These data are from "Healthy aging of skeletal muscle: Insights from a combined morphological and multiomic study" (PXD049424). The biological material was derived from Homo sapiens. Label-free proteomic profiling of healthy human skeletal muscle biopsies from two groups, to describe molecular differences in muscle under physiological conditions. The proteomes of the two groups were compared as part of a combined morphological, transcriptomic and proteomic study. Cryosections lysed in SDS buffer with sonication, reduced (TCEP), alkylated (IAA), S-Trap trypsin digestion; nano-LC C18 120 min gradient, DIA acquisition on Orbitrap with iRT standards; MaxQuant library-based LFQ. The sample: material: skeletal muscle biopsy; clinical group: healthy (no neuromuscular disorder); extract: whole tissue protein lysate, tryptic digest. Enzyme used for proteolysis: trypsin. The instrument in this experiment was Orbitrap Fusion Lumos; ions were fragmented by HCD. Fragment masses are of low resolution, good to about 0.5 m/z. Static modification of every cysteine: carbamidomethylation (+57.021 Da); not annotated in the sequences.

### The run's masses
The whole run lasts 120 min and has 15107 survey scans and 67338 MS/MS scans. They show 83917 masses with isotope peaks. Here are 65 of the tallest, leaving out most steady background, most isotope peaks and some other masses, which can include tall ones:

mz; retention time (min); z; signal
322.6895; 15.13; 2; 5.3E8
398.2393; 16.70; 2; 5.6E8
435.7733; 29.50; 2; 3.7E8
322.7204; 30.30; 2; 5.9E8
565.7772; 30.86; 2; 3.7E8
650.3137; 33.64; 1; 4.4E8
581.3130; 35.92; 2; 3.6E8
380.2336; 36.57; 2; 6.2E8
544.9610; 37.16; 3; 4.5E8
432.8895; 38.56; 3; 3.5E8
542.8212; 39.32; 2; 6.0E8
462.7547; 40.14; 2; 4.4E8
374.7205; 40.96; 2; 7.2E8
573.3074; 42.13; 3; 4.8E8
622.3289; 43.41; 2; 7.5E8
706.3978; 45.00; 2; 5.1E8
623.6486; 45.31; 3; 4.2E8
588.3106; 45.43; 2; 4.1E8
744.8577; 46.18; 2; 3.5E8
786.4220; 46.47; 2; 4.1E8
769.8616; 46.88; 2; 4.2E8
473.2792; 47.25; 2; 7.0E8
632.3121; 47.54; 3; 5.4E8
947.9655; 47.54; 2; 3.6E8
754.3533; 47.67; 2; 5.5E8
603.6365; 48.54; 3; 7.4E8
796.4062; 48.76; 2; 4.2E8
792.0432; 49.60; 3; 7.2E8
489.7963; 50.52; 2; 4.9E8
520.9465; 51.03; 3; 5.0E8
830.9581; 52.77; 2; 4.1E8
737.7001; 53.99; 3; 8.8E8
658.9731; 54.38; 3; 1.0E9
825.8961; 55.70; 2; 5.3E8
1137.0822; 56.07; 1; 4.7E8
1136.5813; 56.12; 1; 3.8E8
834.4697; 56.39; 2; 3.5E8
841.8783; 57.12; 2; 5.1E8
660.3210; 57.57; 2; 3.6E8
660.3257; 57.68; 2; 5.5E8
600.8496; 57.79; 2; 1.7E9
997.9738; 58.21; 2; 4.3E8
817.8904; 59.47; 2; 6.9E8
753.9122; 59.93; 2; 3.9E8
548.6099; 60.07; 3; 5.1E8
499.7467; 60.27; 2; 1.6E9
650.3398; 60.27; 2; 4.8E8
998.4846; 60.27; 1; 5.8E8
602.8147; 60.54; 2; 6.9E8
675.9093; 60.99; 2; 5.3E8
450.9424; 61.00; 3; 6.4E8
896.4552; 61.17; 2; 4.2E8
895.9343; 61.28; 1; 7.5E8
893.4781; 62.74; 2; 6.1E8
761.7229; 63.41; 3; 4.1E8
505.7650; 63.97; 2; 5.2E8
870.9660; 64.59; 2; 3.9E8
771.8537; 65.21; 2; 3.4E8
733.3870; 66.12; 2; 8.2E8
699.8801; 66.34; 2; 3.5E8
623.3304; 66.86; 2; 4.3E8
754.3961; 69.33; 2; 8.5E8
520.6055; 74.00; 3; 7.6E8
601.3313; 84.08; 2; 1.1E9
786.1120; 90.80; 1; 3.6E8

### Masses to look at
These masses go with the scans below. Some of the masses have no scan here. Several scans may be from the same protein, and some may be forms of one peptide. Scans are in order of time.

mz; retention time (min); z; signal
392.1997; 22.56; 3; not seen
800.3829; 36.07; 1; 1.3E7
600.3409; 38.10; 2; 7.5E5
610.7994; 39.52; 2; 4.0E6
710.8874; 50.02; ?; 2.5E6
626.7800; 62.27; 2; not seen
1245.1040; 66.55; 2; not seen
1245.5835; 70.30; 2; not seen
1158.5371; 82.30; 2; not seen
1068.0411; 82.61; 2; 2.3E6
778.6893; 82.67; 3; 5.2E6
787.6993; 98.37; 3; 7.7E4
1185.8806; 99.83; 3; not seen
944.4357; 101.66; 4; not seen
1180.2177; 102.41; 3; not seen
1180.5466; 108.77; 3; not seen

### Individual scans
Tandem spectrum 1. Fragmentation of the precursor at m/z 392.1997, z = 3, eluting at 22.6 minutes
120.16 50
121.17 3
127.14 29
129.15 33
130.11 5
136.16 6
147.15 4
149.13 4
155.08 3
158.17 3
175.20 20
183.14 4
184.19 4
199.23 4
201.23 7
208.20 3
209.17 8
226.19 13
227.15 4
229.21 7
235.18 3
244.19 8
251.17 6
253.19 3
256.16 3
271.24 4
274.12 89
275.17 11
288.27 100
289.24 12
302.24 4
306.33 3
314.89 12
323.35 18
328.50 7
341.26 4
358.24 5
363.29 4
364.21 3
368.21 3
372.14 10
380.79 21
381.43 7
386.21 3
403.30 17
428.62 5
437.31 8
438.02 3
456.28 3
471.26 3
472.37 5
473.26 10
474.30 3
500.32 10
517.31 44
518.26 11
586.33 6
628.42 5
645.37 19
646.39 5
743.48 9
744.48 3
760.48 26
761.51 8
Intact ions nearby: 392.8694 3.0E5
What it could be: unassigned

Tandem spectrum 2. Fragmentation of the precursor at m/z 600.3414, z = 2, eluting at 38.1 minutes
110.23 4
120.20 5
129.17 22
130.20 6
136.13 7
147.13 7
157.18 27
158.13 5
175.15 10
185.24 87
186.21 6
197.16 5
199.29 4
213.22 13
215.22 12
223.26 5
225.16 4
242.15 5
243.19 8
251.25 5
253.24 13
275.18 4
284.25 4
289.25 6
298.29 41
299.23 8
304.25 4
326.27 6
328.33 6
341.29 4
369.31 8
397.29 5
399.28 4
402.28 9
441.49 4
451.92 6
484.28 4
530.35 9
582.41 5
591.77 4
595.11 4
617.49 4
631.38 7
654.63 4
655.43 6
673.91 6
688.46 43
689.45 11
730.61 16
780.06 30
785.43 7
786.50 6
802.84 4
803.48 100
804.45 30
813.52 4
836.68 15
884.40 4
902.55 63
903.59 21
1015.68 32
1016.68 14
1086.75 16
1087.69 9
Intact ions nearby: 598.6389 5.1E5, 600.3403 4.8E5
What it could be:
* IALVDGTQINR (confidence 0.99)
Source protein: Voltage-dependent L-type calcium channel subunit alpha-1S (CACNA1S, Q13698)
Matched peaks: y1 = 175.15, y2 = 289.25, y3 = 402.28, y4 = 530.35, y5 = 631.38, y6 = 688.46, y7 = 803.48, y8 = 902.55, y8++ = 451.92, y9 = 1015.68, y10 = 1086.75, b2 = 185.24, b3 = 298.29, b4 = 397.29, y7-H2O = 785.43, a4 = 369.31, a2 or y1-H2O = 157.18, y6 M+1 = 689.45, y7 M+1 = 804.45, y8 M+1 = 903.59, y9 M+1 = 1016.68, y10 M+1 = 1087.69

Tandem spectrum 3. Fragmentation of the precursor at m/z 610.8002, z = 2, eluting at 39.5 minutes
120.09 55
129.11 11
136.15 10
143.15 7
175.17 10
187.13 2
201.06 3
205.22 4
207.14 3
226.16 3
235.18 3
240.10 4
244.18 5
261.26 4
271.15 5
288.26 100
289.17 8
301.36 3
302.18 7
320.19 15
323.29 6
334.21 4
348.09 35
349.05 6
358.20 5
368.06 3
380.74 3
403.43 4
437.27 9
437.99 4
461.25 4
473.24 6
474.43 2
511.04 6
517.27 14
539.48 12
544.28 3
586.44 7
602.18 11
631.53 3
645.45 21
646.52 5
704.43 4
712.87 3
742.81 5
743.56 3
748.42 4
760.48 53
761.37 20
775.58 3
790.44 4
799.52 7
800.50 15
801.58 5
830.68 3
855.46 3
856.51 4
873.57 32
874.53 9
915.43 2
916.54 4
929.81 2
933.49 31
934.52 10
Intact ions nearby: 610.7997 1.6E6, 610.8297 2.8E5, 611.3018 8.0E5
What it could be:
* (fo)-DGFIDKNDLR (confidence 0.90)
Source protein: Myosin regulatory light chain 2, ventricular/cardiac muscle isoform (MYL2, P10916)
Matched peaks: y1 = 175.17, y2 = 288.26, y3 = 403.43, y4 = 517.27, y5 = 645.45, y5++ = 323.29, y6 = 760.48, y6++ = 380.74, y7 = 873.57, y7++ = 437.27, y9++ = 539.48, b2 = 201.06, b3 = 348.09, b4 = 461.25, b6 = 704.43, b8 = 933.49, y7-H2O = 855.46, y7-NH3 = 856.51, b7-H2O = 800.50, b8-H2O = 915.43, a3 = 320.19, a7 = 790.44, p-H2O++ = 602.18, Imm-F = 120.09, y5 M+1 = 646.52, y6 M+1 = 761.37, b7-H2O M+1 = 801.58, y7 M+1 = 874.53, b8 M+1 = 934.52

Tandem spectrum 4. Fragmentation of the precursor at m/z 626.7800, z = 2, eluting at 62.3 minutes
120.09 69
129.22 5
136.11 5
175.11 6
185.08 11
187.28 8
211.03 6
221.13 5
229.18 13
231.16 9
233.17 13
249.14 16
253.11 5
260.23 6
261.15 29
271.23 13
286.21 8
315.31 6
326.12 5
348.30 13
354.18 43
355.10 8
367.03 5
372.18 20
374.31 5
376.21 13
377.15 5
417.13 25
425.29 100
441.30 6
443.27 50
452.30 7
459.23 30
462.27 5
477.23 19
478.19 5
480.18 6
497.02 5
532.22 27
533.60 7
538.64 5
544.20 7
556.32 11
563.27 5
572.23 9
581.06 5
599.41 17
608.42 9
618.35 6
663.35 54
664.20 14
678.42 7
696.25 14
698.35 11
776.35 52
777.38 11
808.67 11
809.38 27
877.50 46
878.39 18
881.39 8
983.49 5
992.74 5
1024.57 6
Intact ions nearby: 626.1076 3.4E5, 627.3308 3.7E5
What it could be:
* (fo)-EAFTIMDQNR (confidence 0.90)
Source protein: Myosin regulatory light chain 2, ventricular/cardiac muscle isoform (MYL2, P10916) (or a close relative)
Matched peaks: y1 = 175.11, y3 = 417.13, y4 = 532.22, y5 = 663.35, y6 = 776.35, y7 = 877.50, y8 = 1024.57, b2 = 229.18, b3 = 376.21, b4 = 477.23, y2-H2O = 271.23, b2-H2O = 211.03, b4-H2O = 459.23, b5-H2O = 572.23, a3 = 348.30, Imm-F = 120.09, b3 M+1 = 377.15, b4 M+1 = 478.19, y5 M+1 = 664.20, y6 M+1 = 777.38, y7 M+1 = 878.39

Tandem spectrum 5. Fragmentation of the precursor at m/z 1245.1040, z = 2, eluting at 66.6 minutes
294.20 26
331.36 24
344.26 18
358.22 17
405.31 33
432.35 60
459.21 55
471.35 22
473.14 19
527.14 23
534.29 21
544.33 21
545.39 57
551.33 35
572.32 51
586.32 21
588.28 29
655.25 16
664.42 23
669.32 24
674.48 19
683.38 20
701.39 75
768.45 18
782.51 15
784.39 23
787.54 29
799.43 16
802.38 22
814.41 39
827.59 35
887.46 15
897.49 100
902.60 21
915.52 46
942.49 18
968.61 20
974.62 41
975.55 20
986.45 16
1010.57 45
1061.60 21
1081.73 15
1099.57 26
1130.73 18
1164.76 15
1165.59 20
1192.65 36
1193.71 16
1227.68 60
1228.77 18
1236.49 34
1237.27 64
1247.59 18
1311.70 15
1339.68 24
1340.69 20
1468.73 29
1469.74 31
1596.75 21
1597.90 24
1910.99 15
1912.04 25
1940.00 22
What it could be:
* RAGGANSNVFSMFEQTQIQEFK (confidence 0.99)
Source protein: Myosin regulatory light chain 2, ventricular/cardiac muscle isoform (MYL2, P10916)
Matched peaks: y2 = 294.20, y4 = 551.33, y5 = 664.42, b9 = 827.59, b10 = 974.62, b11 = 1061.60, b12 = 1192.65, b13 = 1339.68, b14 = 1468.73, b15 = 1596.75, y3-H2O = 405.31, y4-NH3 = 534.29, a7 = 586.32, a9 = 799.43, a13 = 1311.70, a18 = 1910.99, p-H2O++ = 1236.49, b10 M+1 = 975.55, b12 M+1 = 1193.71, b13 M+1 = 1340.69, b14 M+1 = 1469.74, b15 M+1 = 1597.90

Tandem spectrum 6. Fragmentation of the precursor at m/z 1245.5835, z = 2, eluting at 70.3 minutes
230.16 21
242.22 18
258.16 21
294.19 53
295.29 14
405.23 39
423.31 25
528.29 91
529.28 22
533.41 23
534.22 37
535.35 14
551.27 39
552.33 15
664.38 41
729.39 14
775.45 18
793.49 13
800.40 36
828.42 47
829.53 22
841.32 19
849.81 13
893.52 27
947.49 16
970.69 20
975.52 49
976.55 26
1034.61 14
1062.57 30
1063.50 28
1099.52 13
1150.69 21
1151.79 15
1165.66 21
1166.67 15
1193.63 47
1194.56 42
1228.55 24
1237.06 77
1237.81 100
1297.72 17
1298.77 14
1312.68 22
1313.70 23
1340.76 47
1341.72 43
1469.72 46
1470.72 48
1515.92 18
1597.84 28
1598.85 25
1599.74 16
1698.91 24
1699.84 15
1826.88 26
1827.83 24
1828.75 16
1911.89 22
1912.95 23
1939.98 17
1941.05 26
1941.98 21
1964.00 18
Compared with scan 5, the neutral mass is about 0.96 Da heavier. Recurring here: scan 5's y2, y4 and y5.
What it could be:
* RAGGAN(deam)SNVFSMFEQTQIQEFK (confidence 0.85)
* other (confidence 0.15)
Source protein: Myosin regulatory light chain 2, ventricular/cardiac muscle isoform (MYL2, P10916)
Matched peaks: y2 = 294.19, y3 = 423.31, y4 = 551.27, y5 = 664.38, y7 = 893.52, y9 = 1150.69, y10 = 1297.72, y12 = 1515.92, b6 = 528.29, b8 = 729.39, b9 = 828.42, b10 = 975.52, b11 = 1062.57, b12 = 1193.63, b13 = 1340.76, b14 = 1469.72, b15 = 1597.84, b16 = 1698.91, b17 = 1826.88, b18 = 1939.98, b18++ = 970.69, y3-H2O = 405.23, y4-H2O = 533.41, y6-NH3 = 775.45, a9 = 800.40, a10 = 947.49, a13 = 1312.68, b19++ or a11 = 1034.61, p-H2O++ = 1237.06, b6 M+1 = 529.28, y4 M+1 = 552.33, b9 M+1 = 829.53, b10 M+1 = 976.55, y9 M+1 = 1151.79, b12 M+1 = 1194.56, y10 M+1 = 1298.77, b13 M+1 = 1341.72, b14 M+1 = 1470.72, b15 M+1 = 1598.85, b16 M+1 = 1699.84, b17 M+1 = 1827.83

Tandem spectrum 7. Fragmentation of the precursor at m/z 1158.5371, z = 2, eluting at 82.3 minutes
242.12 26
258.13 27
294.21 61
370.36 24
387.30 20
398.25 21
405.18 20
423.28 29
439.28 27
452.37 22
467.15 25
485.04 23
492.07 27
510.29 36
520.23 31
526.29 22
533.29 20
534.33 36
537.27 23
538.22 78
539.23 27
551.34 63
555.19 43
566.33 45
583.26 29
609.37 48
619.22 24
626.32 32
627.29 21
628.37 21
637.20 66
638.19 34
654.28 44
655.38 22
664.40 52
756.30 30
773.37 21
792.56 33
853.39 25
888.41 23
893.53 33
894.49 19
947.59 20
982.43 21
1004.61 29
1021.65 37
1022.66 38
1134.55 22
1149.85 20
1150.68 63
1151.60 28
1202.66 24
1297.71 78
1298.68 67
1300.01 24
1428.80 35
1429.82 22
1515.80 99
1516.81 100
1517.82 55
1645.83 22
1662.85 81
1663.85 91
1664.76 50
What it could be:
* AGGANSN(-nh3)VFSMFEQTQIQEFK (confidence 0.35)
* AGGAN(-nh3)SNVFSMFEQTQIQEFK (confidence 0.35)
* other (confidence 0.30)
The site of the modification is ambiguous.
Source protein: Myosin regulatory light chain 2, ventricular/cardiac muscle isoform (MYL2, P10916), if the peptide is right
Matched peaks for the leading candidate: y2 = 294.21, y3 = 423.28, y4 = 551.34, y5 = 664.40, y6 = 792.56, y7 = 893.53, y8 = 1021.65, y9 = 1150.68, y10 = 1297.71, y11 = 1428.80, y12 = 1515.80, y13 = 1662.85, b7 = 555.19, b8 = 654.28, b10 = 888.41, y3-H2O = 405.18, y4-H2O = 533.29, y4-NH3 = 534.33, y8-NH3 = 1004.61, y13-NH3 = 1645.83, b7-H2O = 537.27, b7-NH3 = 538.22, a8 = 626.32, a9 = 773.37, p-H2O++ = 1149.85, b7-NH3 M+1 = 539.23, b8 M+1 = 655.38, y7 M+1 = 894.49, y9 M+1 = 1151.60, y10 M+1 = 1298.68, y11 M+1 = 1429.82, y12 M+1 = 1516.81, y13 M+1 = 1663.85

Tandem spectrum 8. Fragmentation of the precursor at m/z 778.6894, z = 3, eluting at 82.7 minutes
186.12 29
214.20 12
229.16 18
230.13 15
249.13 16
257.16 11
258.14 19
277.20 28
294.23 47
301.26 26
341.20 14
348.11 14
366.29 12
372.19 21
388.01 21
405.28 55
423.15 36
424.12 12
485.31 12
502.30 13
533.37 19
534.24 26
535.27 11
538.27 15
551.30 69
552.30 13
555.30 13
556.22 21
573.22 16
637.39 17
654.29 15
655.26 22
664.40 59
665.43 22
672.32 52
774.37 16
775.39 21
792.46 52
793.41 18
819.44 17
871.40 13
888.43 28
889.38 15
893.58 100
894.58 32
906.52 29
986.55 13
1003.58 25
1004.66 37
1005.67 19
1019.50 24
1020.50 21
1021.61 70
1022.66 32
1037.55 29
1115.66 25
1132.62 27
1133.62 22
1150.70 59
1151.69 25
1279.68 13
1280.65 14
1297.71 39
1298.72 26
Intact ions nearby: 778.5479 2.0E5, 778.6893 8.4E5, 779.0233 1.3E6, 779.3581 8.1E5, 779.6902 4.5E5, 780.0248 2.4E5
Compared with scan 6, the neutral mass is about 156.11 Da lighter. The peaks in common include that scan's y2, y3, y4, y5, y7, y9 and y10. Moved by the same mass: scan 6's b6 to 372.19 (b5 here), b8 to 573.22 (b7 here), b9 to 672.32 (b8 here), b10 to 819.44 (b9 here), b11 to 906.52 (b10 here).
What it could be:
* AGGAN(deam)SNVFSMFEQTQIQEFK (confidence 0.85)
* AGGANSN(deam)VFSMFEQTQIQEFK (confidence 0.10)
The site of the modification is ambiguous.
Source protein: Myosin regulatory light chain 2, ventricular/cardiac muscle isoform (MYL2, P10916)
Matched peaks for the leading candidate: y2 = 294.23, y3 = 423.15, y4 = 551.30, y5 = 664.40, y6 = 792.46, y7 = 893.58, y8 = 1021.61, y9 = 1150.70, y10 = 1297.71, b3 = 186.12, b4 = 257.16, b5 = 372.19, b7 = 573.22, b8 = 672.32, b9 = 819.44, b10 = 906.52, b11 = 1037.55, y2-NH3 = 277.20, y3-H2O = 405.28, y8-H2O = 1003.58, y10-H2O = 1279.68, y10-NH3 = 1280.65, b7-H2O = 555.30, b7-NH3 = 556.22, b8-H2O = 654.29, b8-NH3 = 655.26, b10-H2O = 888.43, b11-H2O = 1019.50, a4 = 229.16, y3 M+1 = 424.12, y4 M+1 = 552.30, y5 M+1 = 665.43, y6 M+1 = 793.41, b10-H2O M+1 = 889.38, y7 M+1 = 894.58, y8 M+1 = 1022.66, y9 M+1 = 1151.69, y10 M+1 = 1298.72

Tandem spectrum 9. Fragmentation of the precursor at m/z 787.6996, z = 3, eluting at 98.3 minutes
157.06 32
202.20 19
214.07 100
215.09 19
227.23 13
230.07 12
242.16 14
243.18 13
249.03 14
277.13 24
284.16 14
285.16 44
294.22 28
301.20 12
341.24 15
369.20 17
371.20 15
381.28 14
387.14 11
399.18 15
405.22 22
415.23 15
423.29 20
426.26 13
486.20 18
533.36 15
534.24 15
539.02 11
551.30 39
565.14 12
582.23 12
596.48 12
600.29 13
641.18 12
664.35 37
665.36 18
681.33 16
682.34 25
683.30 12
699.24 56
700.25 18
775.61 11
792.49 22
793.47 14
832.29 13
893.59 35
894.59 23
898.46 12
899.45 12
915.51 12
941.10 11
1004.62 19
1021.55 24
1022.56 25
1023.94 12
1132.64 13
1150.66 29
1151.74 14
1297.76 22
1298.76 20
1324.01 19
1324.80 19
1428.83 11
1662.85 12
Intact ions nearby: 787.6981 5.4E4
Against scan 8, the neutral mass is about 27.03 Da heavier. Recurring here: that scan's y3, y4, y5, y6, y7, y8, y9 and y10. Shifted by that mass: that scan's b5 to 399.18, b7 to 600.29, b8 to 699.24.
What it could be:
* (fo)-AGGANSNVFSMFEQTQIQEFK (confidence 0.90)
Source protein: Myosin regulatory light chain 2, ventricular/cardiac muscle isoform (MYL2, P10916)
Matched peaks: y2 = 294.22, y3 = 423.29, y4 = 551.30, y5 = 664.35, y6 = 792.49, y7 = 893.59, y8 = 1021.55, y9 = 1150.66, y10 = 1297.76, y11 = 1428.83, y13 = 1662.85, y13++ = 832.29, b2 = 157.06, b3 = 214.07, b4 = 285.16, b5 = 399.18, b6 = 486.20, b7 = 600.29, b8 = 699.24, y3-H2O = 405.22, y8-NH3 = 1004.62, y9-H2O = 1132.64, b5-H2O = 381.28, b7-H2O = 582.23, b8-H2O = 681.33, b8-NH3 = 682.34, a5 = 371.20, y5 M+1 = 665.36, b8-NH3 M+1 = 683.30, b8 M+1 = 700.25, y6 M+1 = 793.47, y7 M+1 = 894.59, y9 M+1 = 1151.74, y10 M+1 = 1298.76

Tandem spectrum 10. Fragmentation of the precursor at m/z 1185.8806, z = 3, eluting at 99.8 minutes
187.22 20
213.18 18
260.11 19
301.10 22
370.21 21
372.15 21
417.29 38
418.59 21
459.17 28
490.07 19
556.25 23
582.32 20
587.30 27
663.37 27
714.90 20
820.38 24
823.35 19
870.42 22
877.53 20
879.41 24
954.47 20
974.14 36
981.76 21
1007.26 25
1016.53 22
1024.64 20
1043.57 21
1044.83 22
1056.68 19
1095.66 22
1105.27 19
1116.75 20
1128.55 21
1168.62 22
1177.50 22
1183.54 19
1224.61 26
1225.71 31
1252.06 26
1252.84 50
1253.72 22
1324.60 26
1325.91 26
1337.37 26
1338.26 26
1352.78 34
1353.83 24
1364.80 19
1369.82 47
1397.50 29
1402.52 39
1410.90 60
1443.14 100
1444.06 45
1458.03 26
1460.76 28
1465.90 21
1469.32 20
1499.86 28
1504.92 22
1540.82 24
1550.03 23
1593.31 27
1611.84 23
What it could be:
* AGGANSNVFSM(ox)FEQTQIQ(deam)EFKEAFTIMDQNR (confidence 0.30)
* AGGAN(deam)SNVFSM(ox)FEQTQIQEFKEAFTIMDQNR (confidence 0.30)
* AGGANSNVFSM(ox)FEQTQ(deam)IQEFKEAFTIMDQNR (confidence 0.10)
* AGGANSNVFSM(ox)FEQ(deam)TQIQEFKEAFTIMDQNR (confidence 0.10)
* other (confidence 0.20)
The site of the modification is ambiguous.
Source protein: Myosin regulatory light chain 2, ventricular/cardiac muscle isoform (MYL2, P10916)
Matched peaks for the leading candidate: y3 = 417.29, y5 = 663.37, y7 = 877.53, y8 = 1024.64, y9 = 1095.66, y10 = 1224.61, y11 = 1352.78, y12 = 1499.86, y20++ = 1252.84, y22++ = 1369.82, y23++ = 1443.14, y25++ = 1550.03, y26++ = 1593.31, y13-NH3 = 1611.84, y11 M+1 = 1353.83

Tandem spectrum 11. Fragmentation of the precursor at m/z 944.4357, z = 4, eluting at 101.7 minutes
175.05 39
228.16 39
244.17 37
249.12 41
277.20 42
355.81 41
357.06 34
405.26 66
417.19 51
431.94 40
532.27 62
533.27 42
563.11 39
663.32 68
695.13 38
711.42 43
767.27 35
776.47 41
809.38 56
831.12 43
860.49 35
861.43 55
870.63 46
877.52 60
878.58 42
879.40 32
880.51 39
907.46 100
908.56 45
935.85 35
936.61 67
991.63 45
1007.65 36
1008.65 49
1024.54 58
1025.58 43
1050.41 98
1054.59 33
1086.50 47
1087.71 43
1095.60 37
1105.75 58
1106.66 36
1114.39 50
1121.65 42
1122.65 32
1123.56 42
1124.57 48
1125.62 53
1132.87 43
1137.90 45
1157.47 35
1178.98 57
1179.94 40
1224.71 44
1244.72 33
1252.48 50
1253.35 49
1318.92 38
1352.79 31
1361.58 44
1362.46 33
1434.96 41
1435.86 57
Compared with scan 4, this peptide measures about 2522.17 Da heavier. The peaks in common include that scan's y1, y3, y4, y5, y6, y7 and y8.
What it could be:
* RAGGANS(ph)NVFSMFEQTQIQEFKEAFTIMDQNR (confidence 0.90)
Source protein: Myosin regulatory light chain 2, ventricular/cardiac muscle isoform (MYL2, P10916)
Matched peaks: y1 = 175.05, y3 = 417.19, y4 = 532.27, y5 = 663.32, y6 = 776.47, y7 = 877.52, y8 = 1024.54, y9 = 1095.60, y10 = 1224.71, y11 = 1352.79, y17++ = 1050.41, y18++ = 1114.39, y19++ = 1178.98, y20++ = 1252.48, y22++ = 1361.58, y23++ = 1434.96, b2 = 228.16, b9 = 907.46, b8-H3PO4++ = 355.81, y7 M+1 = 878.58, b9 M+1 = 908.56, y8 M+1 = 1025.58

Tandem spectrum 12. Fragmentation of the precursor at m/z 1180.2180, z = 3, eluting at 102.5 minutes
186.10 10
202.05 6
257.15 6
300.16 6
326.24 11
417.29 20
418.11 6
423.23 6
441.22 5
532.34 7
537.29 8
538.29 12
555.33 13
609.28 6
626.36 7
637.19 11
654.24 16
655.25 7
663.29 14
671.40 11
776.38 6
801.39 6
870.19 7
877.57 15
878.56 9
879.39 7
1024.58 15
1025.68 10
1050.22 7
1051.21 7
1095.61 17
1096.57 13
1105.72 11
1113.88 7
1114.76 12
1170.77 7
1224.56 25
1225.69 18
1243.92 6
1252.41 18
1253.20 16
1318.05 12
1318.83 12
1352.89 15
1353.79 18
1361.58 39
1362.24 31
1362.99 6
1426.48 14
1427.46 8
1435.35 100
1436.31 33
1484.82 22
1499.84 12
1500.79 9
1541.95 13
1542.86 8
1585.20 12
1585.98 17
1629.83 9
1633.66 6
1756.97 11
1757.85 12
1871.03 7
Relative to scan 11, this peptide measures about 236.08 Da lighter. The peaks in common include that scan's y7, y8, y9, y10, y11, y17++, y20++ and y22++. Shifted by that mass: that scan's b9 to 671.40 (b8 here).
What it could be:
* AGGANSNVFSMFEQTQIQEFKEAFTIMDQNR (confidence 0.99)
Source protein: Myosin regulatory light chain 2, ventricular/cardiac muscle isoform (MYL2, P10916)
Matched peaks: y3 = 417.29, y4 = 532.34, y5 = 663.29, y6 = 776.38, y7 = 877.57, y8 = 1024.58, y9 = 1095.61, y10 = 1224.56, y11 = 1352.89, y12 = 1499.84, y14 = 1756.97, y17++ = 1050.22, y20++ = 1252.41, y21++ = 1318.05, y22++ = 1361.58, y26++ = 1585.20, b3 = 186.10, b4 = 257.15, b8 = 671.40, b6-NH3 = 441.22, b7-NH3 = 555.33, b8-NH3 = 654.24, b9-NH3 = 801.39, y3 M+1 = 418.11, b8-NH3 M+1 = 655.25, y7 M+1 = 878.56, y8 M+1 = 1025.68, y9 M+1 = 1096.57, y10 M+1 = 1225.69, y12 M+1 = 1500.79, y14 M+1 = 1757.85

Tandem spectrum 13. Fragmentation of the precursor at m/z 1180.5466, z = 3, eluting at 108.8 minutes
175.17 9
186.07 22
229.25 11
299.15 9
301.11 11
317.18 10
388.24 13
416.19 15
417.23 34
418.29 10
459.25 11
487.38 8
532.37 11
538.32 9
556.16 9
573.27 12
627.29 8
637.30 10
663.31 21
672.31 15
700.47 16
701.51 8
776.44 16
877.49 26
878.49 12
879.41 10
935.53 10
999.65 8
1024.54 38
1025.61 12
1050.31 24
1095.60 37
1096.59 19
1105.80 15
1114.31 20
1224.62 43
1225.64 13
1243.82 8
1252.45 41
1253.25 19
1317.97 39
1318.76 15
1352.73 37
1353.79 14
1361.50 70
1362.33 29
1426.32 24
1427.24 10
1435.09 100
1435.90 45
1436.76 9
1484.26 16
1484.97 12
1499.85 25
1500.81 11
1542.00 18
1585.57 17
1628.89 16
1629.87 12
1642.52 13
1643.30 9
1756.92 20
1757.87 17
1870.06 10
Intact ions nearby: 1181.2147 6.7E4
Compared with scan 12, this peptide measures about 0.99 Da heavier. Shared peaks include that scan's y10, y11, y12, y14, y17++, y20++, y21++ and y22++.
What it could be:
* AGGAN(deam)SNVFSMFEQTQIQEFKEAFTIMDQNR (confidence 0.70)
* AGGANSN(deam)VFSMFEQTQIQEFKEAFTIMDQNR (confidence 0.25)
The site of the modification is ambiguous.
Source protein: Myosin regulatory light chain 2, ventricular/cardiac muscle isoform (MYL2, P10916)
Matched peaks for the leading candidate: y1 = 175.17, y3 = 417.23, y4 = 532.37, y5 = 663.31, y6 = 776.44, y7 = 877.49, y8 = 1024.54, y9 = 1095.60, y10 = 1224.62, y11 = 1352.73, y12 = 1499.85, y13 = 1628.89, y14 = 1756.92, y15 = 1870.06, y15++ = 935.53, y16++ = 999.65, y17++ = 1050.31, y17+++ = 700.47, y18++ = 1114.31, y20++ = 1252.45, y21++ = 1317.97, y22++ = 1361.50, y23++ = 1435.09, y24++ = 1484.26, y27++ = 1642.52, b3 = 186.07, b6 = 459.25, b7 = 573.27, b8 = 672.31, b7-NH3 = 556.16, y3 M+1 = 418.29, y7 M+1 = 878.49, y8 M+1 = 1025.61, y9 M+1 = 1096.59, y10 M+1 = 1225.64, y11 M+1 = 1353.79, y12 M+1 = 1500.81, y13 M+1 = 1629.87, y14 M+1 = 1757.87

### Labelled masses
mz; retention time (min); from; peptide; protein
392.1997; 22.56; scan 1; no label; -
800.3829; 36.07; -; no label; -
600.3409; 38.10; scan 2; IALVDGTQINR; CACNA1S
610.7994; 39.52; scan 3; (fo)-DGFIDKNDLR; MYL2
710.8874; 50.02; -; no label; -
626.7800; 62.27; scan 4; (fo)-EAFTIMDQNR; MYL2 (or a close relative)
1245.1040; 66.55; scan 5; RAGGANSNVFSMFEQTQIQEFK; MYL2
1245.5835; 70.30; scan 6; RAGGAN(deam)SNVFSMFEQTQIQEFK; MYL2
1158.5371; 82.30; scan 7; AGGANSN(-nh3)VFSMFEQTQIQEFK (only a guess); MYL2, if the peptide is right
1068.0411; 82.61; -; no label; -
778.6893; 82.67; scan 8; AGGAN(deam)SNVFSMFEQTQIQEFK (site uncertain); MYL2
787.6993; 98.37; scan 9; (fo)-AGGANSNVFSMFEQTQIQEFK; MYL2
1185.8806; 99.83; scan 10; AGGANSNVFSM(ox)FEQTQIQ(deam)EFKEAFTIMDQNR (site uncertain); MYL2
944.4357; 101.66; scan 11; RAGGANS(ph)NVFSMFEQTQIQEFKEAFTIMDQNR; MYL2
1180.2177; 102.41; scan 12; AGGANSNVFSMFEQTQIQEFKEAFTIMDQNR; MYL2
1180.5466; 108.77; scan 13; AGGAN(deam)SNVFSMFEQTQIQEFKEAFTIMDQNR (site uncertain); MYL2

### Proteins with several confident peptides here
- Scans 3, 4, 5, 6, 8, 9, 10, 11, 12 and 13: 6 peptides of Myosin regulatory light chain 2, ventricular/cardiac muscle isoform (MYL2, P10916). These scans cover residues 9-50 of its 166 residues. 1 of the peptides could also come from a close relative. Scan 7 may belong here too.